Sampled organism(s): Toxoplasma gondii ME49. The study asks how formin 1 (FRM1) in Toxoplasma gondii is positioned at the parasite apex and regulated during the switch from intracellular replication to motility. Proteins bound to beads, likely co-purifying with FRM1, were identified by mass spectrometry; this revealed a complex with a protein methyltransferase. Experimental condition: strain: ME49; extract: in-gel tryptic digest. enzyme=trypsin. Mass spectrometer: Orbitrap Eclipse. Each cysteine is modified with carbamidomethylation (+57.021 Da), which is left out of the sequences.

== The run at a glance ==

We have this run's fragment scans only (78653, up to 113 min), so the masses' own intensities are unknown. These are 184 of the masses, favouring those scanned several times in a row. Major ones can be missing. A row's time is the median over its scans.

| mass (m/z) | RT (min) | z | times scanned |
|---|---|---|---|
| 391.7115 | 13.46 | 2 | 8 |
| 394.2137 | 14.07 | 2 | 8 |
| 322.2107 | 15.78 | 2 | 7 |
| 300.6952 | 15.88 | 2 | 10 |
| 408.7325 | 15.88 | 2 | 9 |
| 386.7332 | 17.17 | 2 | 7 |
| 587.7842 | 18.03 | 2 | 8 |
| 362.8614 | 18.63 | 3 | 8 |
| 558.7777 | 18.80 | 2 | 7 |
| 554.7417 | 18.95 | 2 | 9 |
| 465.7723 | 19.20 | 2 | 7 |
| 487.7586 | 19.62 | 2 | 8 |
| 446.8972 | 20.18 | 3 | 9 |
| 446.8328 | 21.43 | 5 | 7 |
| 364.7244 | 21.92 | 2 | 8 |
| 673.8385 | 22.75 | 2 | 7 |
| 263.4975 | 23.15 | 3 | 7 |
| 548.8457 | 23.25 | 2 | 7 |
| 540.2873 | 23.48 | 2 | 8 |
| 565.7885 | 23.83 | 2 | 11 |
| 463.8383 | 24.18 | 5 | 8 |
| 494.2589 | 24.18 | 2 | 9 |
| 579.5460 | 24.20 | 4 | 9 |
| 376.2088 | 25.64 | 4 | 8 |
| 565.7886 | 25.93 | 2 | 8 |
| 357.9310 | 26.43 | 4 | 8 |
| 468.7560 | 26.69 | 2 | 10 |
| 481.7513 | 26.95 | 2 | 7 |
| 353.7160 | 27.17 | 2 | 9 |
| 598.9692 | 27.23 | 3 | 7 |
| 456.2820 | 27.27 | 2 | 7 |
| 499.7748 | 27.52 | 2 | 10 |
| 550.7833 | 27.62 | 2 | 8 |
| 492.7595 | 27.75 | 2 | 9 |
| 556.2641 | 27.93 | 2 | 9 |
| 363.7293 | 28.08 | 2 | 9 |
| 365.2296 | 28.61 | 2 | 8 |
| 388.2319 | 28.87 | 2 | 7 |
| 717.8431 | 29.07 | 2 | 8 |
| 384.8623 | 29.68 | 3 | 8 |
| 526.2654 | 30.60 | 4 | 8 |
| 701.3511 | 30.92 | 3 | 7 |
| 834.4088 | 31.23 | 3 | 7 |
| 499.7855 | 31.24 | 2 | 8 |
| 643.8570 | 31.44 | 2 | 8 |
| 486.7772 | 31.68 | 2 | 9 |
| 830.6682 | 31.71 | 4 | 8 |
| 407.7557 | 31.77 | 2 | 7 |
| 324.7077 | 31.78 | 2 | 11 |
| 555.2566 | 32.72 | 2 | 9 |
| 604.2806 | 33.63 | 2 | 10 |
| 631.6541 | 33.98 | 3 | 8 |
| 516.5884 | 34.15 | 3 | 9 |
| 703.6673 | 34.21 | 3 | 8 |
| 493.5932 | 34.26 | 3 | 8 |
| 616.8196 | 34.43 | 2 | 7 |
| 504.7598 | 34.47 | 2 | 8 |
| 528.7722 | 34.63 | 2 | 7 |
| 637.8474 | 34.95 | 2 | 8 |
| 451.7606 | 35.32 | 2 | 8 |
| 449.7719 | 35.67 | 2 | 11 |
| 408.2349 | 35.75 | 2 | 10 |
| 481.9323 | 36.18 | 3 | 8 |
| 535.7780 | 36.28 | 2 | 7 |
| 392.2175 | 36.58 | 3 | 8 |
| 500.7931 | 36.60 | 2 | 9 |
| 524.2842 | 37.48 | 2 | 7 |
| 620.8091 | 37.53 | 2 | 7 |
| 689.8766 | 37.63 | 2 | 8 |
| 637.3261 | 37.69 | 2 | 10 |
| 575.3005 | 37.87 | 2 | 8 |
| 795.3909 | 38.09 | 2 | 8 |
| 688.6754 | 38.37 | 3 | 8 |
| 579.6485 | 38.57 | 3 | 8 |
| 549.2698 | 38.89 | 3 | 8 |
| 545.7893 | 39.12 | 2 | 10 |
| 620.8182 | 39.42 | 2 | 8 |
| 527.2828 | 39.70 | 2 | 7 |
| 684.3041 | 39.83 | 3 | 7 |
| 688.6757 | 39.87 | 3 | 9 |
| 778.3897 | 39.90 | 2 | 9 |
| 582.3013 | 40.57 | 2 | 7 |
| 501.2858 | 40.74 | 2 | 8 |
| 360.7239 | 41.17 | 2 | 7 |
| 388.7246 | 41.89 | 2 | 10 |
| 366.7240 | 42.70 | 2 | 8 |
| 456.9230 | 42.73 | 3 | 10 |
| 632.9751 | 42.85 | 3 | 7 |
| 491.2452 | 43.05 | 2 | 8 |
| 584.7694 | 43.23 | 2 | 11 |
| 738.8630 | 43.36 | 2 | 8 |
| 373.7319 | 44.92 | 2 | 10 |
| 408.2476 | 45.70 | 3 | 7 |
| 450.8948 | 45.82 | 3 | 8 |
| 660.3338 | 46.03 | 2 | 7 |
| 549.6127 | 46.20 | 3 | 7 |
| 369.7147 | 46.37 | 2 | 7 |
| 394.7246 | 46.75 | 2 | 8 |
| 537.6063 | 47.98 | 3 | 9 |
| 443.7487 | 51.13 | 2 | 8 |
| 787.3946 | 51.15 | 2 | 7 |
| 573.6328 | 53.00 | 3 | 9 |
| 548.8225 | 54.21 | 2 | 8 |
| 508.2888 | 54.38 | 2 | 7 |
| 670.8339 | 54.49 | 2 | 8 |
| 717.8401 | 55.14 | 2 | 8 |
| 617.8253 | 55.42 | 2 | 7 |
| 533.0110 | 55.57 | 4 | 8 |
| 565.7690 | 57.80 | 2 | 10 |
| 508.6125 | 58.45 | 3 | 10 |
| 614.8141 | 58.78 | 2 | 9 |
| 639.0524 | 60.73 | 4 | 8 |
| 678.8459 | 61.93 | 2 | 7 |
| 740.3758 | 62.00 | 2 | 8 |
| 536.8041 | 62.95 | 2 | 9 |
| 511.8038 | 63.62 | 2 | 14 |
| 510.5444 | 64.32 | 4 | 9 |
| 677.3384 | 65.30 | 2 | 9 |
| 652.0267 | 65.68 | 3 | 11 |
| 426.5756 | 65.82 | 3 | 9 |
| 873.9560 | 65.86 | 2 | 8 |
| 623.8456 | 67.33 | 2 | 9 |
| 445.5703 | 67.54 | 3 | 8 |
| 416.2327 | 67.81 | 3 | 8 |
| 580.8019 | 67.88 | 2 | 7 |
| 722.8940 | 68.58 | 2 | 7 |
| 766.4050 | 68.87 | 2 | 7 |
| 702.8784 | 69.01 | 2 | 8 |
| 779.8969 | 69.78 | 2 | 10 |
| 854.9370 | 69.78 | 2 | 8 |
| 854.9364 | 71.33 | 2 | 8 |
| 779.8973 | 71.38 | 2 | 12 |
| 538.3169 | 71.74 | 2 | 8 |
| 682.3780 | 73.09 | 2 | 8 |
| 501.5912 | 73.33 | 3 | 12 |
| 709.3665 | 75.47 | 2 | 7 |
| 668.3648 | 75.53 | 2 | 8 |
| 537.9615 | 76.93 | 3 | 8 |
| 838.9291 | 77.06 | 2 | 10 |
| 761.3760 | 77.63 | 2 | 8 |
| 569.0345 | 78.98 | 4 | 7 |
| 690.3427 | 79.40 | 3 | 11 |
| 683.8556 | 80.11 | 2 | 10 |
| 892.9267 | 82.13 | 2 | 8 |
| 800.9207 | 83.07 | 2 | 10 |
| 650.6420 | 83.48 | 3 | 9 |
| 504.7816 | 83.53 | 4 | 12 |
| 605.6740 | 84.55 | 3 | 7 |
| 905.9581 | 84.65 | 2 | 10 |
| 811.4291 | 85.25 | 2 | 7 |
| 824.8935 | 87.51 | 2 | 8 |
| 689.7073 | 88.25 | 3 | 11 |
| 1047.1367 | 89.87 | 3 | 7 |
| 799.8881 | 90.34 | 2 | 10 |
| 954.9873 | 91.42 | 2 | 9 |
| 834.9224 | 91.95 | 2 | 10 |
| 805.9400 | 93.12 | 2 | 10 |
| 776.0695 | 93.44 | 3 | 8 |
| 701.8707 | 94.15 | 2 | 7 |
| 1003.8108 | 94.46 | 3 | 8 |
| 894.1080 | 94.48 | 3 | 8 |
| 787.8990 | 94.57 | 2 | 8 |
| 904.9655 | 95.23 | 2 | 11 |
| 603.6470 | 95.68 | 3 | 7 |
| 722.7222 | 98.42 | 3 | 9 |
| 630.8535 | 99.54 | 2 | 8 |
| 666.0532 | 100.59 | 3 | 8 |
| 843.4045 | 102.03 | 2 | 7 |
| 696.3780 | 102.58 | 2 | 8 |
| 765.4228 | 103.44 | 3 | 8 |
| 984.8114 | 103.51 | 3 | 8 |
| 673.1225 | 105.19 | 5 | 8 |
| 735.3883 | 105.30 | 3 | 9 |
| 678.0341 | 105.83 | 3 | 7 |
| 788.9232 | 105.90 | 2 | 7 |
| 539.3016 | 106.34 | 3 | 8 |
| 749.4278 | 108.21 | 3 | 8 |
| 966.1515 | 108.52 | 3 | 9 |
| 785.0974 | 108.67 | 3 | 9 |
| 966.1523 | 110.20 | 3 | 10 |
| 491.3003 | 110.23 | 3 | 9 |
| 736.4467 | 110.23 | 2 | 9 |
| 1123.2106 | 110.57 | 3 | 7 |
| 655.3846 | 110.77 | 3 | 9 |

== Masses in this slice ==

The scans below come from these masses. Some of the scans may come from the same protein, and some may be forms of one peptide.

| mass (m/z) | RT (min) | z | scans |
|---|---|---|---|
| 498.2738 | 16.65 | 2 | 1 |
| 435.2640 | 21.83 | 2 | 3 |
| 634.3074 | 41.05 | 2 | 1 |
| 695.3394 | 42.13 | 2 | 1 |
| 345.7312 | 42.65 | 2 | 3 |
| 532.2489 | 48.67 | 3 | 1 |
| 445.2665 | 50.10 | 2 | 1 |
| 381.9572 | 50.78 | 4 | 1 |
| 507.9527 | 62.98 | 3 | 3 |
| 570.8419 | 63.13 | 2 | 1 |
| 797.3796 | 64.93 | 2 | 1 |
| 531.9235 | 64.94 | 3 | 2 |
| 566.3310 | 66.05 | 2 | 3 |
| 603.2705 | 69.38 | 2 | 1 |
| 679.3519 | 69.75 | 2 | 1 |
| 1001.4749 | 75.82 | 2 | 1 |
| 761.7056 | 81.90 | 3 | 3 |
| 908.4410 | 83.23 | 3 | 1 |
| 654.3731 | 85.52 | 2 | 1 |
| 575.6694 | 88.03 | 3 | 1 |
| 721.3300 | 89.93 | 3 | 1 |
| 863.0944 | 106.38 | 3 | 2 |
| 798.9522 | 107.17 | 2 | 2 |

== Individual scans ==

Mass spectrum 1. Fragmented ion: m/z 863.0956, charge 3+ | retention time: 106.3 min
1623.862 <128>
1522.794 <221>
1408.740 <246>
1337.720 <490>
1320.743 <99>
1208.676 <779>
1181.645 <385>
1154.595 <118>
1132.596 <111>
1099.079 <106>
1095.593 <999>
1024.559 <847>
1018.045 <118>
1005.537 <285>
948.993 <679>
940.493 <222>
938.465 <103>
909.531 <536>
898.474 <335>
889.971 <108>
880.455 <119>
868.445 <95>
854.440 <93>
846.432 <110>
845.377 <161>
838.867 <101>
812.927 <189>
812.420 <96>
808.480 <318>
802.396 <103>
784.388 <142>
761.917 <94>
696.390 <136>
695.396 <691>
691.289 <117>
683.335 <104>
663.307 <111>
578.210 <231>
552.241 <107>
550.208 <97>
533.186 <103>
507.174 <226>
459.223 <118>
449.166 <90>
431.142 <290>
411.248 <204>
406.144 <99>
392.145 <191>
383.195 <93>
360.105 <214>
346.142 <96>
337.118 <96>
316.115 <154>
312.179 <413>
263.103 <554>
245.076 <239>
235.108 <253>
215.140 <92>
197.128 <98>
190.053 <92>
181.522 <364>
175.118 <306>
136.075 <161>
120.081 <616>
Candidates:
1. FDEDALTATTNAELADTLGNLVHR	0.99
Protein: methionine--tRNA ligase (TGME49_289300, S8G878)
Marked peaks: y1 175.118; y2 312.179; y3 411.248; y6 695.396; y7 808.480; y8 909.531; y9 1024.559; y10 1095.593; y11 1208.676; y12 1337.720; y13 1408.740; y14 1522.794; y15 1623.862; y15 2+ 812.420; y17 2+ 898.474; y18 2+ 948.993; y19 2+ 1005.537; b2 263.103; b3 392.145; b4 507.174; b5 578.210; b6 691.289; y16-NH3 2+ 854.440; y18-NH3 2+ 940.493; b8-H2O 845.377; a2 235.108; internal LT-H2O 197.128; internal LT 215.140; internal DE 245.076; internal EDA 316.115; internal DED 360.105; internal DEDA 431.142; immonium F 120.081

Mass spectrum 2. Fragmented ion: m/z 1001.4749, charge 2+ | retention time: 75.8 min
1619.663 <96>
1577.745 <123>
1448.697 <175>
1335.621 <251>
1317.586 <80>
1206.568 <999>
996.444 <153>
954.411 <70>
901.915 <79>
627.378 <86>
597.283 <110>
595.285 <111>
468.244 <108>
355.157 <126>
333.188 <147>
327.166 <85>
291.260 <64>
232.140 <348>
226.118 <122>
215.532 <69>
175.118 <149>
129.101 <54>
Candidates:
1. AGAPGAELEPLSQADFDSAR	0.90
Protein: DNA replication licensing factor MCM2 (TGME49_214970, S8ESW0)
Marked peaks: y1 175.118; y3 333.188; y5 595.285; y9 996.444; y11 1206.568; y12 1335.621; y13 1448.697; y14 1577.745; y17 2+ 901.915; y12-H2O 1317.586; internal GAP 226.118; internal PGAEL 468.244

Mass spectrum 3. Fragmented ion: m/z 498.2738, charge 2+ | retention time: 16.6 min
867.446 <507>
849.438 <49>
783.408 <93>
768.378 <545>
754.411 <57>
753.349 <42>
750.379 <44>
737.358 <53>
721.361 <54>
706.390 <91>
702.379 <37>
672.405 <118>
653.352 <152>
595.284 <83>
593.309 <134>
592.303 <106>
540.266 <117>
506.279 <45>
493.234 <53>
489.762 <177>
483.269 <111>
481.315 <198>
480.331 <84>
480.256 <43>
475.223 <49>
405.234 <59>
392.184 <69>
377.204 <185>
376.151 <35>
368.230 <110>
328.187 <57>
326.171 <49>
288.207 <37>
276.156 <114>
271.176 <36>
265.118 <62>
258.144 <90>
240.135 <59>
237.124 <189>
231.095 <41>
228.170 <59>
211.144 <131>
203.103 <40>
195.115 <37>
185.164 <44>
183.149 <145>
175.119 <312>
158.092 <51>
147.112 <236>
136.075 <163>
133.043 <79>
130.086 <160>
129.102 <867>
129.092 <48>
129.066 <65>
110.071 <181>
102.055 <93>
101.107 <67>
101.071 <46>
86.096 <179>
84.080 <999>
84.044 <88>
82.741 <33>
Candidates:
1. KVDLYTEK	0.99
Protein: peptidylprolyl isomerase (TGME49_283850, S8F548)
Marked peaks: y1 147.112; y2 276.156; y3 377.204; y4 540.266; y5 653.352; y6 768.378; y7 867.446; b2 228.170; b7 849.438; y1-H2O 129.102; y1-NH3 130.086; y2-H2O 258.144; b2-NH3 211.144; b3-NH3 326.171; b6-H2O 702.379; a1 101.107; precursor-NH3 2+ 489.762; internal VDL 328.187; internal DLY 392.184; immonium E-H2O 84.044; immonium K-NH3 84.080; immonium L/I 86.096; immonium E 102.055; immonium Y 136.075

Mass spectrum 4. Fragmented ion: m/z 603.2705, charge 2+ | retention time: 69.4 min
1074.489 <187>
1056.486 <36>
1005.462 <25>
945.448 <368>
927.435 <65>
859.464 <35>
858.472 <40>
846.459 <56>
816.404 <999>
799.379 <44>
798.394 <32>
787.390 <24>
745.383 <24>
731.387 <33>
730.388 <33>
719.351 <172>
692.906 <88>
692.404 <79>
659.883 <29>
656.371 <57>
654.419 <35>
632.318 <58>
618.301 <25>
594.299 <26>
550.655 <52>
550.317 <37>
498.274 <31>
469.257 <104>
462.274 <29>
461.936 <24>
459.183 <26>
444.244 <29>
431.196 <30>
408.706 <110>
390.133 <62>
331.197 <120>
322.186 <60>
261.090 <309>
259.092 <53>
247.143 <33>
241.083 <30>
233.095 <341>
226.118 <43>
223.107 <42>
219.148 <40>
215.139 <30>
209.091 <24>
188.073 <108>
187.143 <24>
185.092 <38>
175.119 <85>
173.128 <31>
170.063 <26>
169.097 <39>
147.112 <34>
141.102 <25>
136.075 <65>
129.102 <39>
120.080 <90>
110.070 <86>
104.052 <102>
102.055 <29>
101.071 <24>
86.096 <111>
Candidates:
1. MEEPSYFFR	0.99
Protein: methionine--tRNA ligase (TGME49_289300, S8G878)
Marked peaks: y1 175.119; y2 322.186; y3 469.257; y4 632.318; y5 719.351; y6 816.404; y6 2+ 408.706; y7 945.448; y8 1074.489; b2 261.090; b3 390.133; y6-H2O 798.394; y6-NH3 799.379; y7-H2O 927.435; y8-H2O 1056.486; a2 233.095; internal PS 185.092; internal EE-H2O 241.083; internal EE 259.092; immonium E 102.055; immonium M 104.052; immonium F 120.080; immonium Y 136.075

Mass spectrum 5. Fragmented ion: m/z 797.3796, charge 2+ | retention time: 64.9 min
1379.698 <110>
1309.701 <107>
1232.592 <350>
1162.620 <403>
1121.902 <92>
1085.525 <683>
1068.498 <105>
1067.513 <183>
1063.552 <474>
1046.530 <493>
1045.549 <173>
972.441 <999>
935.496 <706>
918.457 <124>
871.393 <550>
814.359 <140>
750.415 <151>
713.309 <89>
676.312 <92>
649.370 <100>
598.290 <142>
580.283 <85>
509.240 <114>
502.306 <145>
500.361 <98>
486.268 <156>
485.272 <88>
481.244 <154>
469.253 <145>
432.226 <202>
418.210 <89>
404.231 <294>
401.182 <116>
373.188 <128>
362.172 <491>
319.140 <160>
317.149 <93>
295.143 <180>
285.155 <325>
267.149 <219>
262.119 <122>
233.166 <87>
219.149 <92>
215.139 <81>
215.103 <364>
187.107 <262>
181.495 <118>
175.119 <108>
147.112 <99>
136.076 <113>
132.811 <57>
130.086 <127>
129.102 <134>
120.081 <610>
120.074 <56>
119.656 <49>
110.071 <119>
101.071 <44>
Candidates:
1. DVFFLTGTDEHGQK	0.99
Protein: methionine--tRNA ligase (TGME49_289300, S8G878)
Marked peaks: y1 147.112; y4 469.253; y5 598.290; y8 871.393; y9 972.441; y10 1085.525; y11 1232.592; b2 215.103; b3 362.172; b4 509.240; y1-H2O 129.102; y1-NH3 130.086; y5-H2O 580.283; y10-H2O 1067.513; y10-NH3 1068.498; a2 187.107; a4 481.244; internal LT 215.139; internal FF-CO 267.149; internal FF 295.143; immonium Q 101.071; immonium H 110.071; immonium F 120.081

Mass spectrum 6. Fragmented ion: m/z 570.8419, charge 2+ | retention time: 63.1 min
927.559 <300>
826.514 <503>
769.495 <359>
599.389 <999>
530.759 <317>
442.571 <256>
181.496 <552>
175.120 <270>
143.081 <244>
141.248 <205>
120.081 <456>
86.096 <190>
Candidates:
1. AAATGGLPLTLR	0.99
Protein: DNA replication licensing factor MCM2 (TGME49_214970, S8ESW0)
Marked peaks: y1 175.120; y5 599.389; y7 769.495; y8 826.514; y9 927.559; b2 143.081; immonium L/I 86.096

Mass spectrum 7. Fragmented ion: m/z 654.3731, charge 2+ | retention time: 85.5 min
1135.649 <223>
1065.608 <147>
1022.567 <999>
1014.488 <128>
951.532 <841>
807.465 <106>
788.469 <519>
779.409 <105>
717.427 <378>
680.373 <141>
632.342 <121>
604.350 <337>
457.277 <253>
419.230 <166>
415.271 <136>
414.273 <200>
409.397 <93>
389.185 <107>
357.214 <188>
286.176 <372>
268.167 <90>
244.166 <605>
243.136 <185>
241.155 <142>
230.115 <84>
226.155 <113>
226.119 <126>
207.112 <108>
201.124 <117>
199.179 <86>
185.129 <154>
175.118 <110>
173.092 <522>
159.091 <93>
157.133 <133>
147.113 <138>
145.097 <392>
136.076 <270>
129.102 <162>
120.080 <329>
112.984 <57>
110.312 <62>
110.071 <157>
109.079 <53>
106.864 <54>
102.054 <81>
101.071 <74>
Candidates:
1. TAIAYALFGGVPK	0.99
Protein: DNA replication licensing factor MCM2 (TGME49_214970, S8ESW0)
Marked peaks: y1 147.113; y2 244.166; y5 457.277; y6 604.350; y7 717.427; y8 788.469; y9 951.532; y10 1022.567; y11 1135.649; b2 173.092; b3 286.176; b4 357.214; y1-H2O 129.102; y2-H2O 226.155; b3-H2O 268.167; a2 145.097; internal AI-CO 157.133; internal AI 185.129; internal AIAY 419.230; immonium F 120.080; immonium Y 136.076

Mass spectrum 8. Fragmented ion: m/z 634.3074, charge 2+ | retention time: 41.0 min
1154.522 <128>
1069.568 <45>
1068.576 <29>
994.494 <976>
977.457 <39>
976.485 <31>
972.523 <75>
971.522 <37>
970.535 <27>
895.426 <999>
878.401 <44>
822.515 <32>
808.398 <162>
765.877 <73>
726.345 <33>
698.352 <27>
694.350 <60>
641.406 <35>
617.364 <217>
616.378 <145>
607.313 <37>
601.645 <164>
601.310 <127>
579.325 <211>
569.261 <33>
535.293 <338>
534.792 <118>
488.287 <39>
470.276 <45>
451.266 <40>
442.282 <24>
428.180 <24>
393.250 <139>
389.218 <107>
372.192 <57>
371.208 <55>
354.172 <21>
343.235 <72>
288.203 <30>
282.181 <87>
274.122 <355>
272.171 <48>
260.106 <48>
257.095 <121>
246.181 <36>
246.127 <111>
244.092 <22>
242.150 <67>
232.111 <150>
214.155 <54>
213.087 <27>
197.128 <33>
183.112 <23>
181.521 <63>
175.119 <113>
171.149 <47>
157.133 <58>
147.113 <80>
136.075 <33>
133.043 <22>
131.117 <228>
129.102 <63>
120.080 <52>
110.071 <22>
Candidates:
1. LCVSNDQYIR	0.99
Protein: methionine--tRNA ligase (TGME49_289300, S8G878)
Marked peaks: y1 175.119; y2 288.203; y3 451.266; y4 579.325; y5 694.350; y6 808.398; y7 895.426; y8 994.494; y9 1154.522; b2 274.122; y7-NH3 878.401; y8-H2O 976.485; a2 246.127; internal CV-CO 232.111; internal DQ 244.092; internal CV 260.106; immonium C(cam) 133.043; immonium Y 136.075

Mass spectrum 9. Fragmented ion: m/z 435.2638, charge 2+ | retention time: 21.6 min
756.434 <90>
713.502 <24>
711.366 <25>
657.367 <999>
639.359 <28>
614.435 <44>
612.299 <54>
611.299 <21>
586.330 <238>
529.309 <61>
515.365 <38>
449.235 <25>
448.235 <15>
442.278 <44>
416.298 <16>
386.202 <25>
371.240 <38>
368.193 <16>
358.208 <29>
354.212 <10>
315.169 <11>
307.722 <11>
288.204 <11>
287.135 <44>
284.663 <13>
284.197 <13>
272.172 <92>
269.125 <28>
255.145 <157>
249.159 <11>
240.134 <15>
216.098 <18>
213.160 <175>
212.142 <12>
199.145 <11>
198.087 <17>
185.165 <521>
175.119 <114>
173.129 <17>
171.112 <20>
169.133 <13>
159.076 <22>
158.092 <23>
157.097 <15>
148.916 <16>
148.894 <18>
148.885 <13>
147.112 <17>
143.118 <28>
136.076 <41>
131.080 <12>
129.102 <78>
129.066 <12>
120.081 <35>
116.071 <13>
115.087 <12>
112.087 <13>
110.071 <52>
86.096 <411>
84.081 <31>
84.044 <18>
Candidates:
1. LVAGSAVPR	0.99
Protein: methionine--tRNA ligase (TGME49_289300, S8G878)
Marked peaks: y1 175.119; y2 272.172; y3 371.240; y4 442.278; y5 529.309; y6 586.330; y7 657.367; y8 756.434; b2 213.160; b3 284.197; y1-NH3 158.092; y2-NH3 255.145; y3-NH3 354.212; y6-H2O 2+ 284.663; y7-H2O 639.359; a2 185.165; internal AG 129.066; internal SA-CO 131.080; internal VA-CO 143.118; internal SA 159.076; internal VA 171.112; internal AGS-H2O 198.087; internal AGS 216.098; internal AGSA 287.135; internal VAGS 315.169; immonium L/I 86.096; immonium R-NH3 112.087

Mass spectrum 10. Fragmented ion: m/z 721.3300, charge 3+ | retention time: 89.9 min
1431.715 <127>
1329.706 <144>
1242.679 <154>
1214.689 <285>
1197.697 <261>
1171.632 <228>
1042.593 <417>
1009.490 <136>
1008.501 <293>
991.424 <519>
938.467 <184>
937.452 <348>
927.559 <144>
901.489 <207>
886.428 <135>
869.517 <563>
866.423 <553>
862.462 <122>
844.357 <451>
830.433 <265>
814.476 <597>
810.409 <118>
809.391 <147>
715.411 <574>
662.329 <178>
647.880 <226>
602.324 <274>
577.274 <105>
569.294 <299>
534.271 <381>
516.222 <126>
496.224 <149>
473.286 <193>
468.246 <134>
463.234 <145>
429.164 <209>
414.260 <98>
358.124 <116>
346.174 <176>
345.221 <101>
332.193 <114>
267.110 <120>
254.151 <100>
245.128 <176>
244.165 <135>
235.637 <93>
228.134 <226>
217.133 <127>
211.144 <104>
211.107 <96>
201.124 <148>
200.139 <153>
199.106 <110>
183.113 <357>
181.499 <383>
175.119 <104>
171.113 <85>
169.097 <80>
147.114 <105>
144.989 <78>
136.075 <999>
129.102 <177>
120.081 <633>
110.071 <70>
Candidates:
1. TPQEICDFYAAGFQAMNAK	0.99
Protein: methionine--tRNA ligase (TGME49_289300, S8G878)
Marked peaks: y1 147.114; y3 332.193; y4 463.234; y5 534.271; y6 662.329; y7 809.391; y8 866.423; y9 937.452; y10 1008.501; b2 199.106; b5 569.294; b7 844.357; b8 991.424; y1-H2O 129.102; y2-H2O 200.139; y2-NH3 201.124; a2 171.113; internal PQEI 468.246; immonium F 120.081; immonium Y 136.075

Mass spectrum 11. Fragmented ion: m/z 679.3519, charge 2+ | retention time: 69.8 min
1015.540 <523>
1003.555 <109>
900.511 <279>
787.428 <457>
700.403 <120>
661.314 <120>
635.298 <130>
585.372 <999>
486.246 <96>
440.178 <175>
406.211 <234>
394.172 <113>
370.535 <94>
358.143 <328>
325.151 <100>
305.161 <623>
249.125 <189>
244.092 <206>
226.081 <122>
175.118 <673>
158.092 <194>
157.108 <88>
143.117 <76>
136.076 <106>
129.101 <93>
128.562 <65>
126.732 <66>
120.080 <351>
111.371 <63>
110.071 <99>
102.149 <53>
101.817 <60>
Candidates:
1. ENVDLSDPILSR	0.99
Protein: DNA replication licensing factor MCM2 (TGME49_214970, S8ESW0)
Marked peaks: y1 175.118; y5 585.372; y6 700.403; y7 787.428; y8 900.511; y9 1015.540; b2 244.092; y1-H2O 157.108; y1-NH3 158.092; b2-H2O 226.081; b3-H2O 325.151; b4-H2O 440.178

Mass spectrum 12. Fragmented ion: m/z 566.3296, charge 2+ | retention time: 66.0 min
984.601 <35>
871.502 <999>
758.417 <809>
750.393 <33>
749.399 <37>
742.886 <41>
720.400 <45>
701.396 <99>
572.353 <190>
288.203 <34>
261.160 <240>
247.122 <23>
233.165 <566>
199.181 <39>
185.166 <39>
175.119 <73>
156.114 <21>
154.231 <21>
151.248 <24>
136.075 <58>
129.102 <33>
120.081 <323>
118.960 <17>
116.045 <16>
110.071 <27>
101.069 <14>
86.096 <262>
Candidates:
1. FIIGEGQVIR	0.99
Protein: peptidylprolyl isomerase (TGME49_283850, S8F548)
Marked peaks: y1 175.119; y2 288.203; y5 572.353; y6 701.396; y7 758.417; y8 871.502; b2 261.160; a2 233.165; immonium L/I 86.096; immonium F 120.081

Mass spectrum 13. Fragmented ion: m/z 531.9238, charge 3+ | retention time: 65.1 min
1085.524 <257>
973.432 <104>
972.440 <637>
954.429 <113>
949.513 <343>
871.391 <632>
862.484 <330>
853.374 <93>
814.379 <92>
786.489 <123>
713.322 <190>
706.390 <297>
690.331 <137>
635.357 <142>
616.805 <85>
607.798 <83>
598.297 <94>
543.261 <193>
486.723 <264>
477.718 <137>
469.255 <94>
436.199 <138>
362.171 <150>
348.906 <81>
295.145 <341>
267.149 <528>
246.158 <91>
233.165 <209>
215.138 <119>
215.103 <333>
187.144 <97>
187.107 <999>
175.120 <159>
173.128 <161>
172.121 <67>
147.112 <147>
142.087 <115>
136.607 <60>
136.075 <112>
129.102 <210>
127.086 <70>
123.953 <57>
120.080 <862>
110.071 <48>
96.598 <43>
The same neutral mass as scan 5, at another charge and at about the same time. Recurring here: scan 5's b2, b3, y1, y4, y5, y8, y9 and y10.
Candidates:
1. DVFFLTGTDEHGQK	0.99
Protein: methionine--tRNA ligase (TGME49_289300, S8G878)
Marked peaks: y1 147.112; y4 469.255; y5 598.297; y6 713.322; y8 871.391; y8 2+ 436.199; y9 972.440; y9 2+ 486.723; y10 1085.524; y10 2+ 543.261; y11 2+ 616.805; y12 2+ 690.331; b2 215.103; b3 362.171; y1-H2O 129.102; y8-H2O 853.374; y9-H2O 954.429; y9-H2O 2+ 477.718; y11-H2O 2+ 607.798; a2 187.107; internal LT-CO 187.144; internal LT 215.138; internal FF-CO 267.149; internal FF 295.145; immonium H 110.071; immonium F 120.080

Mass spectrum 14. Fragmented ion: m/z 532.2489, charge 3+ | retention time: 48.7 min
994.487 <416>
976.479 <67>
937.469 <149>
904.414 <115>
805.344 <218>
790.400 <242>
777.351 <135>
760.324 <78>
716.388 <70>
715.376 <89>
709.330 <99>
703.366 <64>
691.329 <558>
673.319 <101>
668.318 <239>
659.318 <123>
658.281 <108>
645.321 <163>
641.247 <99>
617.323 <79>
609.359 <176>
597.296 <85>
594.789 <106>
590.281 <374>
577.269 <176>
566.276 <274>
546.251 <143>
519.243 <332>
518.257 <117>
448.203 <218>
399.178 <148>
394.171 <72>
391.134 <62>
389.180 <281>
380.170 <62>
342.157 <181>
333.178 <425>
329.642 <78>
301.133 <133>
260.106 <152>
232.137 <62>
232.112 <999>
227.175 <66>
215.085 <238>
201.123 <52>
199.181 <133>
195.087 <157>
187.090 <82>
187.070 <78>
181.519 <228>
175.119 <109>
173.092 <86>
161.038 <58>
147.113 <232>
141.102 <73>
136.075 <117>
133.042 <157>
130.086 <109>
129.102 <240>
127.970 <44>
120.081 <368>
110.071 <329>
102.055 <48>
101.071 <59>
Candidates:
1. CVFGHGFVTAADGEK	0.99
Protein: methionine--tRNA ligase (TGME49_289300, S8G878)
Marked peaks: y1 147.113; y3 333.178; y4 448.203; y5 519.243; y6 590.281; y7 691.329; y8 790.400; y9 937.469; y10 994.487; y11 2+ 566.276; y12 2+ 594.789; y13 2+ 668.318; b2 260.106; b5 2+ 301.133; b6 658.281; b6 2+ 329.642; b7 805.344; b8 904.414; y1-H2O 129.102; y1-NH3 130.086; y7-H2O 673.319; y10-H2O 976.479; y13-H2O 2+ 659.318; y14-NH3 2+ 709.330; b7-H2O 2+ 394.171; a1 133.042; a2 232.112; a7 777.351; internal TA 173.092; internal AD 187.070; internal GH 195.087; internal VT 201.123; internal FGH 342.157; internal FGHG 399.178; immonium E 102.055; immonium H 110.071; immonium F 120.081

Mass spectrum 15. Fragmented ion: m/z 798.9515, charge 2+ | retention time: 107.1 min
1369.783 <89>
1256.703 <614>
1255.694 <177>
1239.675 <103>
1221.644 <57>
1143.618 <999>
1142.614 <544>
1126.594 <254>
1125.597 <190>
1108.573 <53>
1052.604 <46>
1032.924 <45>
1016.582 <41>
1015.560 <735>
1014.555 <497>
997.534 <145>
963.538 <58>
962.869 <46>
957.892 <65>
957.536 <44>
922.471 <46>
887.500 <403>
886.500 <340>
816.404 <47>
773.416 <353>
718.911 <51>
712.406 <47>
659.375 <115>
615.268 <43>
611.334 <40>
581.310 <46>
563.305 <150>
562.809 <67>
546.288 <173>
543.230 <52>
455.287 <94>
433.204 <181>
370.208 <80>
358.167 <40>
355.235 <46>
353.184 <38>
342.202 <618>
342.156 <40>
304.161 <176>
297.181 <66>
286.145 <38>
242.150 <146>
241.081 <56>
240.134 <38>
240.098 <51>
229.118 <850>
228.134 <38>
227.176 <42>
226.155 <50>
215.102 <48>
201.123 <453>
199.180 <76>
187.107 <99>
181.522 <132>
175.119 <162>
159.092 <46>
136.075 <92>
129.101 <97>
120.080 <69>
Candidates:
1. DLLLQQLNLLEER	0.99
Protein: methionine--tRNA ligase (TGME49_289300, S8G878)
Marked peaks: y1 175.119; y2 304.161; y3 433.204; y4 546.288; y5 659.375; y6 773.416; y7 886.500; y8 1014.555; y9 1142.614; y10 1255.694; b2 229.118; b3 342.202; b4 455.287; y8-NH3 997.534; y9-NH3 1125.597; y9-H2O 2+ 562.809; a2 201.123; internal LL-CO 199.180; internal LL 227.176; internal LN 228.134; internal LQ 242.150; internal LLQ 355.235; internal LQQ 370.208; y9-NH3 isotope 1126.594

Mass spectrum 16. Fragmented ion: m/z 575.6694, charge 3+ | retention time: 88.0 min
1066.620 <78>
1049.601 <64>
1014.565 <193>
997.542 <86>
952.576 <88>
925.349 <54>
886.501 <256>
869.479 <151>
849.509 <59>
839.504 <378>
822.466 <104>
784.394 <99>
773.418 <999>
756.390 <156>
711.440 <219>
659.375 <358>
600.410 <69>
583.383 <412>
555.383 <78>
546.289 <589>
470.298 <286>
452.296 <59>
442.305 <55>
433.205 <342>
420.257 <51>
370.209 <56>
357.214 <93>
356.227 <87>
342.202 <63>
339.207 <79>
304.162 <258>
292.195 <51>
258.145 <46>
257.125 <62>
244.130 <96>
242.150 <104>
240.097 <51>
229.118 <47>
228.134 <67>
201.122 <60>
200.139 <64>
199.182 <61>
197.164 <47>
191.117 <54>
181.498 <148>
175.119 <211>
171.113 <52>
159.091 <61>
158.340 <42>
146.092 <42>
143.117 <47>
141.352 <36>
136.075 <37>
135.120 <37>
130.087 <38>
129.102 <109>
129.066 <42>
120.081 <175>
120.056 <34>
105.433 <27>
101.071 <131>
Relative to scan 15, this peptide measures about 128.10 Da heavier. The peaks in common include that scan's y1, y2, y3, y4, y5, y6, y7 and y8. Moved by the same mass: scan 15's b2 to 357.214 (b3 here), b3 to 470.298 (b4 here), b4 to 583.383 (b5 here).
Candidates:
1. KDLLLQQLNLLEER	0.99
Protein: methionine--tRNA ligase (TGME49_289300, S8G878)
Marked peaks: y1 175.119; y2 304.162; y3 433.205; y4 546.289; y5 659.375; y6 773.418; y7 886.501; y8 1014.565; b2 244.130; b3 357.214; b4 470.298; b5 583.383; b5 2+ 292.195; b6 711.440; b6 2+ 356.227; b7 839.504; b7 2+ 420.257; b8 952.576; b9 1066.620; y6-NH3 756.390; y7-NH3 869.479; y8-NH3 997.542; b3-H2O 339.207; b7-NH3 822.466; b9-NH3 1049.601; a4 442.305; a5 555.383; internal LN-CO 200.139; internal DL-CO 201.122; internal LN 228.134; internal DL 229.118; internal LQ 242.150; internal QQ 257.125; internal DLL 342.202; internal LQQ 370.209; immonium Q 101.071

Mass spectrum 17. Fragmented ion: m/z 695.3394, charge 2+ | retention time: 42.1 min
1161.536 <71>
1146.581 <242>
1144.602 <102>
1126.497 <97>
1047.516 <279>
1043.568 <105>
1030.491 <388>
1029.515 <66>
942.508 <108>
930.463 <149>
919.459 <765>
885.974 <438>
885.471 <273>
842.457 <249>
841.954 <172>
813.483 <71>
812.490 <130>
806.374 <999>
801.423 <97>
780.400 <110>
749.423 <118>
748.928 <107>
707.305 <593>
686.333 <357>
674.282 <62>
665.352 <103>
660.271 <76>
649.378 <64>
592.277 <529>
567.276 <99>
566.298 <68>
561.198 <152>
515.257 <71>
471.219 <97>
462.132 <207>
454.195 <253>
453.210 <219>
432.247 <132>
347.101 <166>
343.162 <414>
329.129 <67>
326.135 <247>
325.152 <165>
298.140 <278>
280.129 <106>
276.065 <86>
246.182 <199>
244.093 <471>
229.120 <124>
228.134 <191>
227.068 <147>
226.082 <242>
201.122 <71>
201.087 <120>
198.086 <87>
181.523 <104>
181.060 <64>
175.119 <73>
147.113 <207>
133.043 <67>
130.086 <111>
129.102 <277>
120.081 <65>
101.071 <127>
Candidates:
1. QDVQIVDCGEVK	0.99
Protein: peptidylprolyl isomerase (TGME49_283850, S8F548)
Marked peaks: y1 147.113; y2 246.182; y4 432.247; y5 592.277; y6 707.305; y7 806.374; y8 919.459; y9 1047.516; y10 1146.581; b2 244.093; b3 343.162; b4 471.219; y1-H2O 129.102; y1-NH3 130.086; y9-H2O 1029.515; y9-NH3 1030.491; y9-H2O 2+ 515.257; b2-H2O 226.082; b2-NH3 227.068; b3-H2O 325.152; b3-NH3 326.135; b4-H2O 453.210; b4-NH3 454.195; b5-H2O 566.298; b5-NH3 567.276; a1 101.071; precursor-H2O 2+ 686.333; internal EV-CO 201.122; internal VQ 228.134; internal EV 229.120; internal DC 276.065; internal CGE 347.101; internal DCGE 462.132; immonium C(cam) 133.043

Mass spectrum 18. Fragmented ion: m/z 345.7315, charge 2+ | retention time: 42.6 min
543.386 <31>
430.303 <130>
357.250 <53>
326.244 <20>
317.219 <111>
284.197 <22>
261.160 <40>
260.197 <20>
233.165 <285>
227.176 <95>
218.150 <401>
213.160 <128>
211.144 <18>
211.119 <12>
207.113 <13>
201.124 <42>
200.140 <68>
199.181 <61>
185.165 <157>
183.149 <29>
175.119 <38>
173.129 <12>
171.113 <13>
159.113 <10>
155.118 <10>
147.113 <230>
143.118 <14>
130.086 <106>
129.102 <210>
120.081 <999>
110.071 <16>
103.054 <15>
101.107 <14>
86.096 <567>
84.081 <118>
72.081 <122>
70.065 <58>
Candidates: unassigned

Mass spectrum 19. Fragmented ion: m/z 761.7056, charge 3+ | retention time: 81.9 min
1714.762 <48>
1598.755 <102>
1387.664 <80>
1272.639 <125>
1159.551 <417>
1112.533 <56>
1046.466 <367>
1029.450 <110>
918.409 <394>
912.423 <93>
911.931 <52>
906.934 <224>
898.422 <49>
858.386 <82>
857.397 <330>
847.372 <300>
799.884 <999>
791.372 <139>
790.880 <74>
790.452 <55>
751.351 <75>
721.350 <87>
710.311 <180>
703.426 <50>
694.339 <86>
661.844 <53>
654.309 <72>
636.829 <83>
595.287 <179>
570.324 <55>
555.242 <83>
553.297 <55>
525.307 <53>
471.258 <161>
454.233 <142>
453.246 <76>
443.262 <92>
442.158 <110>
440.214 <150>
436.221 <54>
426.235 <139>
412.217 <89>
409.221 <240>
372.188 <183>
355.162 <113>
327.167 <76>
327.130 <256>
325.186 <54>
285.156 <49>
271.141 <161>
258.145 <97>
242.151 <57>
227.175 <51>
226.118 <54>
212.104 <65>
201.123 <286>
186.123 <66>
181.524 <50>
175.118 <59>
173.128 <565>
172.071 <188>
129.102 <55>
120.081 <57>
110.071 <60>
Candidates:
1. SLGNVVDPNDILQAHDADSFR	0.99
Protein: methionine--tRNA ligase (TGME49_289300, S8G878)
Marked peaks: y1 175.118; y3 409.221; y5 595.287; y6 710.311; y7 847.372; y8 918.409; y9 1046.466; y10 1159.551; y11 1272.639; y11 2+ 636.829; y12 1387.664; y12 2+ 694.339; y13 2+ 751.351; y14 1598.755; y14 2+ 799.884; y15 2+ 857.397; y16 2+ 906.934; b2 201.123; b3 258.145; b4 372.188; b5 471.258; b6 570.324; y9-NH3 1029.450; y14-H2O 2+ 790.880; y14-NH3 2+ 791.372; y16-NH3 2+ 898.422; b4-NH3 355.162; b5-H2O 453.246; b5-NH3 454.233; b6-NH3 553.297; a2 173.128; a5 443.262; internal GN 172.071; internal PN 212.104; internal IL 227.175; internal LQ 242.151; internal GNV 271.141; internal LGN 285.156; internal DPN 327.130; internal PNDI 440.214; internal DPND 442.158; immonium H 110.071; immonium F 120.081

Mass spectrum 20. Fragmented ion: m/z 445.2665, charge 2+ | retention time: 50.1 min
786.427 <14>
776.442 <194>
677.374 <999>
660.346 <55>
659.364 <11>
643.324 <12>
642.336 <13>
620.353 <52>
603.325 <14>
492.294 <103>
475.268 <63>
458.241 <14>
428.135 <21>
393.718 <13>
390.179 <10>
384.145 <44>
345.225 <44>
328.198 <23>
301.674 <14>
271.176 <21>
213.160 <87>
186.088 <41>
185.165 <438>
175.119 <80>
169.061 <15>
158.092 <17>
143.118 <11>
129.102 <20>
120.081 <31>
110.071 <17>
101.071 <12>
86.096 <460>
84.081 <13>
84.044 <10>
Candidates:
1. LVGQFGLR	0.99
Protein: methionine--tRNA ligase (TGME49_289300, S8G878)
Marked peaks: y1 175.119; y3 345.225; y4 492.294; y5 620.353; y6 677.374; y7 776.442; b2 213.160; y1-NH3 158.092; y2-NH3 271.176; y3-NH3 328.198; y4-NH3 475.268; y5-NH3 603.325; y6-NH3 660.346; a2 185.165; internal GQ 186.088; internal GQFG 390.179; immonium Q-NH3 84.044; immonium L/I 86.096; immonium Q 101.071; immonium F 120.081

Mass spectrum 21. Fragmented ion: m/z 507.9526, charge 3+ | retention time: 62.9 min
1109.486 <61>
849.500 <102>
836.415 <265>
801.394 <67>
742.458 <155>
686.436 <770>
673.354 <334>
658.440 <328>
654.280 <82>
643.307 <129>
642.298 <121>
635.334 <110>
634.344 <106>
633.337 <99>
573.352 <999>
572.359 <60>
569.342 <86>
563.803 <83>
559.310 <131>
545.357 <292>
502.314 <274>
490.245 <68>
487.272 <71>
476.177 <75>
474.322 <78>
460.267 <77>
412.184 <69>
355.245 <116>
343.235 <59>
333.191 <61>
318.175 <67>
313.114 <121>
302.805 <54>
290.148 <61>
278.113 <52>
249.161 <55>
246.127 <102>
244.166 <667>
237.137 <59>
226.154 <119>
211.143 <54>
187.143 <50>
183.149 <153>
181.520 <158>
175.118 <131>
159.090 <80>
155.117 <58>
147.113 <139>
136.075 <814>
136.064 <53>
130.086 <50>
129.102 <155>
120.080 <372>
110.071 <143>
Candidates:
1. RVVFALYNDTVPK	0.99
Protein: peptidylprolyl isomerase (TGME49_283850, S8F548)
Marked peaks: y1 147.113; y2 244.166; y3 343.235; y5 559.310; y6 673.354; y7 836.415; b3 355.245; b4 502.314; b5 573.352; b6 686.436; b7 849.500; y1-H2O 129.102; y1-NH3 130.086; y2-H2O 226.154; b2-NH3 2+ 120.080; a4 474.322; a5 545.357; a6 658.440; internal YN 278.113; immonium Y 136.075

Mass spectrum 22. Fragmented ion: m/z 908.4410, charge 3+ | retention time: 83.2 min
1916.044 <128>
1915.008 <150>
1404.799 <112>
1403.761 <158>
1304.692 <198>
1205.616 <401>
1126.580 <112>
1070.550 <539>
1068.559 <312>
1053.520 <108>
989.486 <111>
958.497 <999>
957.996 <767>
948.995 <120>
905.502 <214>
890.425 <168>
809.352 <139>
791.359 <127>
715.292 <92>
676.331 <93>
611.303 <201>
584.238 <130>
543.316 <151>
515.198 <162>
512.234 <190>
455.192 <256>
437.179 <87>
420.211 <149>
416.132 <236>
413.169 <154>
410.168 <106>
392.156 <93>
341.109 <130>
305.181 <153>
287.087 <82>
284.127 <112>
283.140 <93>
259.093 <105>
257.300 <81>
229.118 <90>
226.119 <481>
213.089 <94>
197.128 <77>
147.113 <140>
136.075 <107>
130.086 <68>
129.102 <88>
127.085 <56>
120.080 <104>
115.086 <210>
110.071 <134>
Candidates:
1. EGDGPQPQPGEEVVVHYTGTLLDGTK	0.90
Protein: peptidylprolyl isomerase (TGME49_283850, S8F548)
Marked peaks: y1 147.113; y3 305.181; y4 420.211; y9 905.502; y10 1068.559; y11 1205.616; y12 1304.692; y13 1403.761; y18 1915.008; y18 2+ 957.996; y20 2+ 1070.550; b6 584.238; b8 809.352; y1-H2O 129.102; y1-NH3 130.086; y18-H2O 2+ 948.995; b4-H2O 341.109; internal PQ 226.119; internal EV 229.118; internal EE 259.093; internal GPQ 283.140; internal PGE 284.127; internal PGEE 413.169; internal PGEEV 512.234; internal PGEEVV 611.303; immonium H 110.071; immonium Y 136.075; y18 2+ isotope 958.497

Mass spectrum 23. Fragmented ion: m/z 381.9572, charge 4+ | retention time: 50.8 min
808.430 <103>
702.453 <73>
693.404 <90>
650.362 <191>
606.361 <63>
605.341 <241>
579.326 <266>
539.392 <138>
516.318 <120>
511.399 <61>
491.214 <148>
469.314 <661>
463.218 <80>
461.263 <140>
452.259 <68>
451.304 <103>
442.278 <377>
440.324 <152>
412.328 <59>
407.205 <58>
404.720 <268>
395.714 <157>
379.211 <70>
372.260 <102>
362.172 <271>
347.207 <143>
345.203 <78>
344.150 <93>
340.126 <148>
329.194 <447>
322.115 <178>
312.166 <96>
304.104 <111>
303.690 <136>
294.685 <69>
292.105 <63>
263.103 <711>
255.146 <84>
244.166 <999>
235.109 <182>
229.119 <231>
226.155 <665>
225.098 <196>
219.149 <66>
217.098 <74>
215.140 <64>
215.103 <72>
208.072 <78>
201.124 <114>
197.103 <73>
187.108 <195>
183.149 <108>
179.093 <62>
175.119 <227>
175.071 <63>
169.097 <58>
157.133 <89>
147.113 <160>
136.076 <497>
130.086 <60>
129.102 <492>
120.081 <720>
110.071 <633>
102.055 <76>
Candidates:
1. FDVELLDSHPKPK	0.99
Protein: peptidylprolyl isomerase (TGME49_283850, S8F548)
Marked peaks: y1 147.113; y2 244.166; y3 372.260; y4 469.314; y5 2+ 303.690; y6 693.404; y6 2+ 347.207; y7 808.430; y7 2+ 404.720; y8 2+ 461.263; b2 263.103; b3 362.172; b4 491.214; y1-H2O 129.102; y1-NH3 130.086; y2-H2O 226.155; y4-H2O 451.304; y7-H2O 2+ 395.714; y8-H2O 2+ 452.259; a2 235.109; a4 463.218; internal DV-CO 187.108; internal SH-CO 197.103; internal VE-CO 201.124; internal DV 215.103; internal SH 225.098; internal VE 229.119; internal DSH-H2O 322.115; internal DSH 340.126; immonium E 102.055; immonium H 110.071; immonium F 120.081
Probable co-eluting peptide: KVLVVYLGPR, 3+, precursor 381.91. Ions: y1 175.119; y3 329.194; b4 440.324; y4 442.278; b5 539.392; y5 605.341; b6 702.453

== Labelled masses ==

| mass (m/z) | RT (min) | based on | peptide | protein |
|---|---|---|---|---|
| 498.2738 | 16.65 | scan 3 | KVDLYTEK | peptidylprolyl isomerase (S8F548) |
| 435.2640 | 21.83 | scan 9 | LVAGSAVPR | methionine--tRNA ligase (S8G878) |
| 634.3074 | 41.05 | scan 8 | LCVSNDQYIR | methionine--tRNA ligase (S8G878) |
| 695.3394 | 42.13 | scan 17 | QDVQIVDCGEVK | peptidylprolyl isomerase (S8F548) |
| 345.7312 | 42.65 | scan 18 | unassigned | - |
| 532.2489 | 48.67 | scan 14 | CVFGHGFVTAADGEK | methionine--tRNA ligase (S8G878) |
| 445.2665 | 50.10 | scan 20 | LVGQFGLR | methionine--tRNA ligase (S8G878) |
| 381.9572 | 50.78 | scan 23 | FDVELLDSHPKPK | peptidylprolyl isomerase (S8F548) |
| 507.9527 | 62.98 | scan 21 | RVVFALYNDTVPK | peptidylprolyl isomerase (S8F548) |
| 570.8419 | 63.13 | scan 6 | AAATGGLPLTLR | DNA replication licensing factor MCM2 (S8ESW0) |
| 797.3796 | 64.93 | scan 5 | DVFFLTGTDEHGQK | methionine--tRNA ligase (S8G878) |
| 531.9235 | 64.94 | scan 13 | DVFFLTGTDEHGQK | methionine--tRNA ligase (S8G878) |
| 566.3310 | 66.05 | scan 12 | FIIGEGQVIR | peptidylprolyl isomerase (S8F548) |
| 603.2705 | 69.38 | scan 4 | MEEPSYFFR | methionine--tRNA ligase (S8G878) |
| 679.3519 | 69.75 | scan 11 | ENVDLSDPILSR | DNA replication licensing factor MCM2 (S8ESW0) |
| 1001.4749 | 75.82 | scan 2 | AGAPGAELEPLSQADFDSAR | DNA replication licensing factor MCM2 (S8ESW0) |
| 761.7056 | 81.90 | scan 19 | SLGNVVDPNDILQAHDADSFR | methionine--tRNA ligase (S8G878) |
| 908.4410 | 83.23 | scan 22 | EGDGPQPQPGEEVVVHYTGTLLDGTK | peptidylprolyl isomerase (S8F548) |
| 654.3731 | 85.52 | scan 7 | TAIAYALFGGVPK | DNA replication licensing factor MCM2 (S8ESW0) |
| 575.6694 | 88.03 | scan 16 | KDLLLQQLNLLEER | methionine--tRNA ligase (S8G878) |
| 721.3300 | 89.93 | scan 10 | TPQEICDFYAAGFQAMNAK | methionine--tRNA ligase (S8G878) |
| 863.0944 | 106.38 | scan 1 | FDEDALTATTNAELADTLGNLVHR | methionine--tRNA ligase (S8G878) |
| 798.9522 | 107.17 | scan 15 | DLLLQQLNLLEER | methionine--tRNA ligase (S8G878) |

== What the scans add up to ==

- Scans 1, 4, 5, 8, 9, 10, 13, 14, 15, 16, 19 and 20: 11 peptides of methionine--tRNA ligase (TGME49_289300, S8G878). These scans cover residues 20-28, 162-175, 315-328, 339-367, 429-437, 555-569, 573-593, 608-631 and 669-676 of its 976 residues.
- Scans 2, 6, 7 and 11: 4 peptides of DNA replication licensing factor MCM2 (TGME49_214970, S8ESW0). These scans cover residues 555-567, 758-769, 871-882 and 969-988 of its 1049 residues.
- Scans 3, 12, 17, 21, 22 and 23: 6 peptides of peptidylprolyl isomerase (TGME49_283850, S8F548). These scans cover residues 53-78, 91-100, 142-154, 315-322, 347-359 and 491-502 of its 503 residues.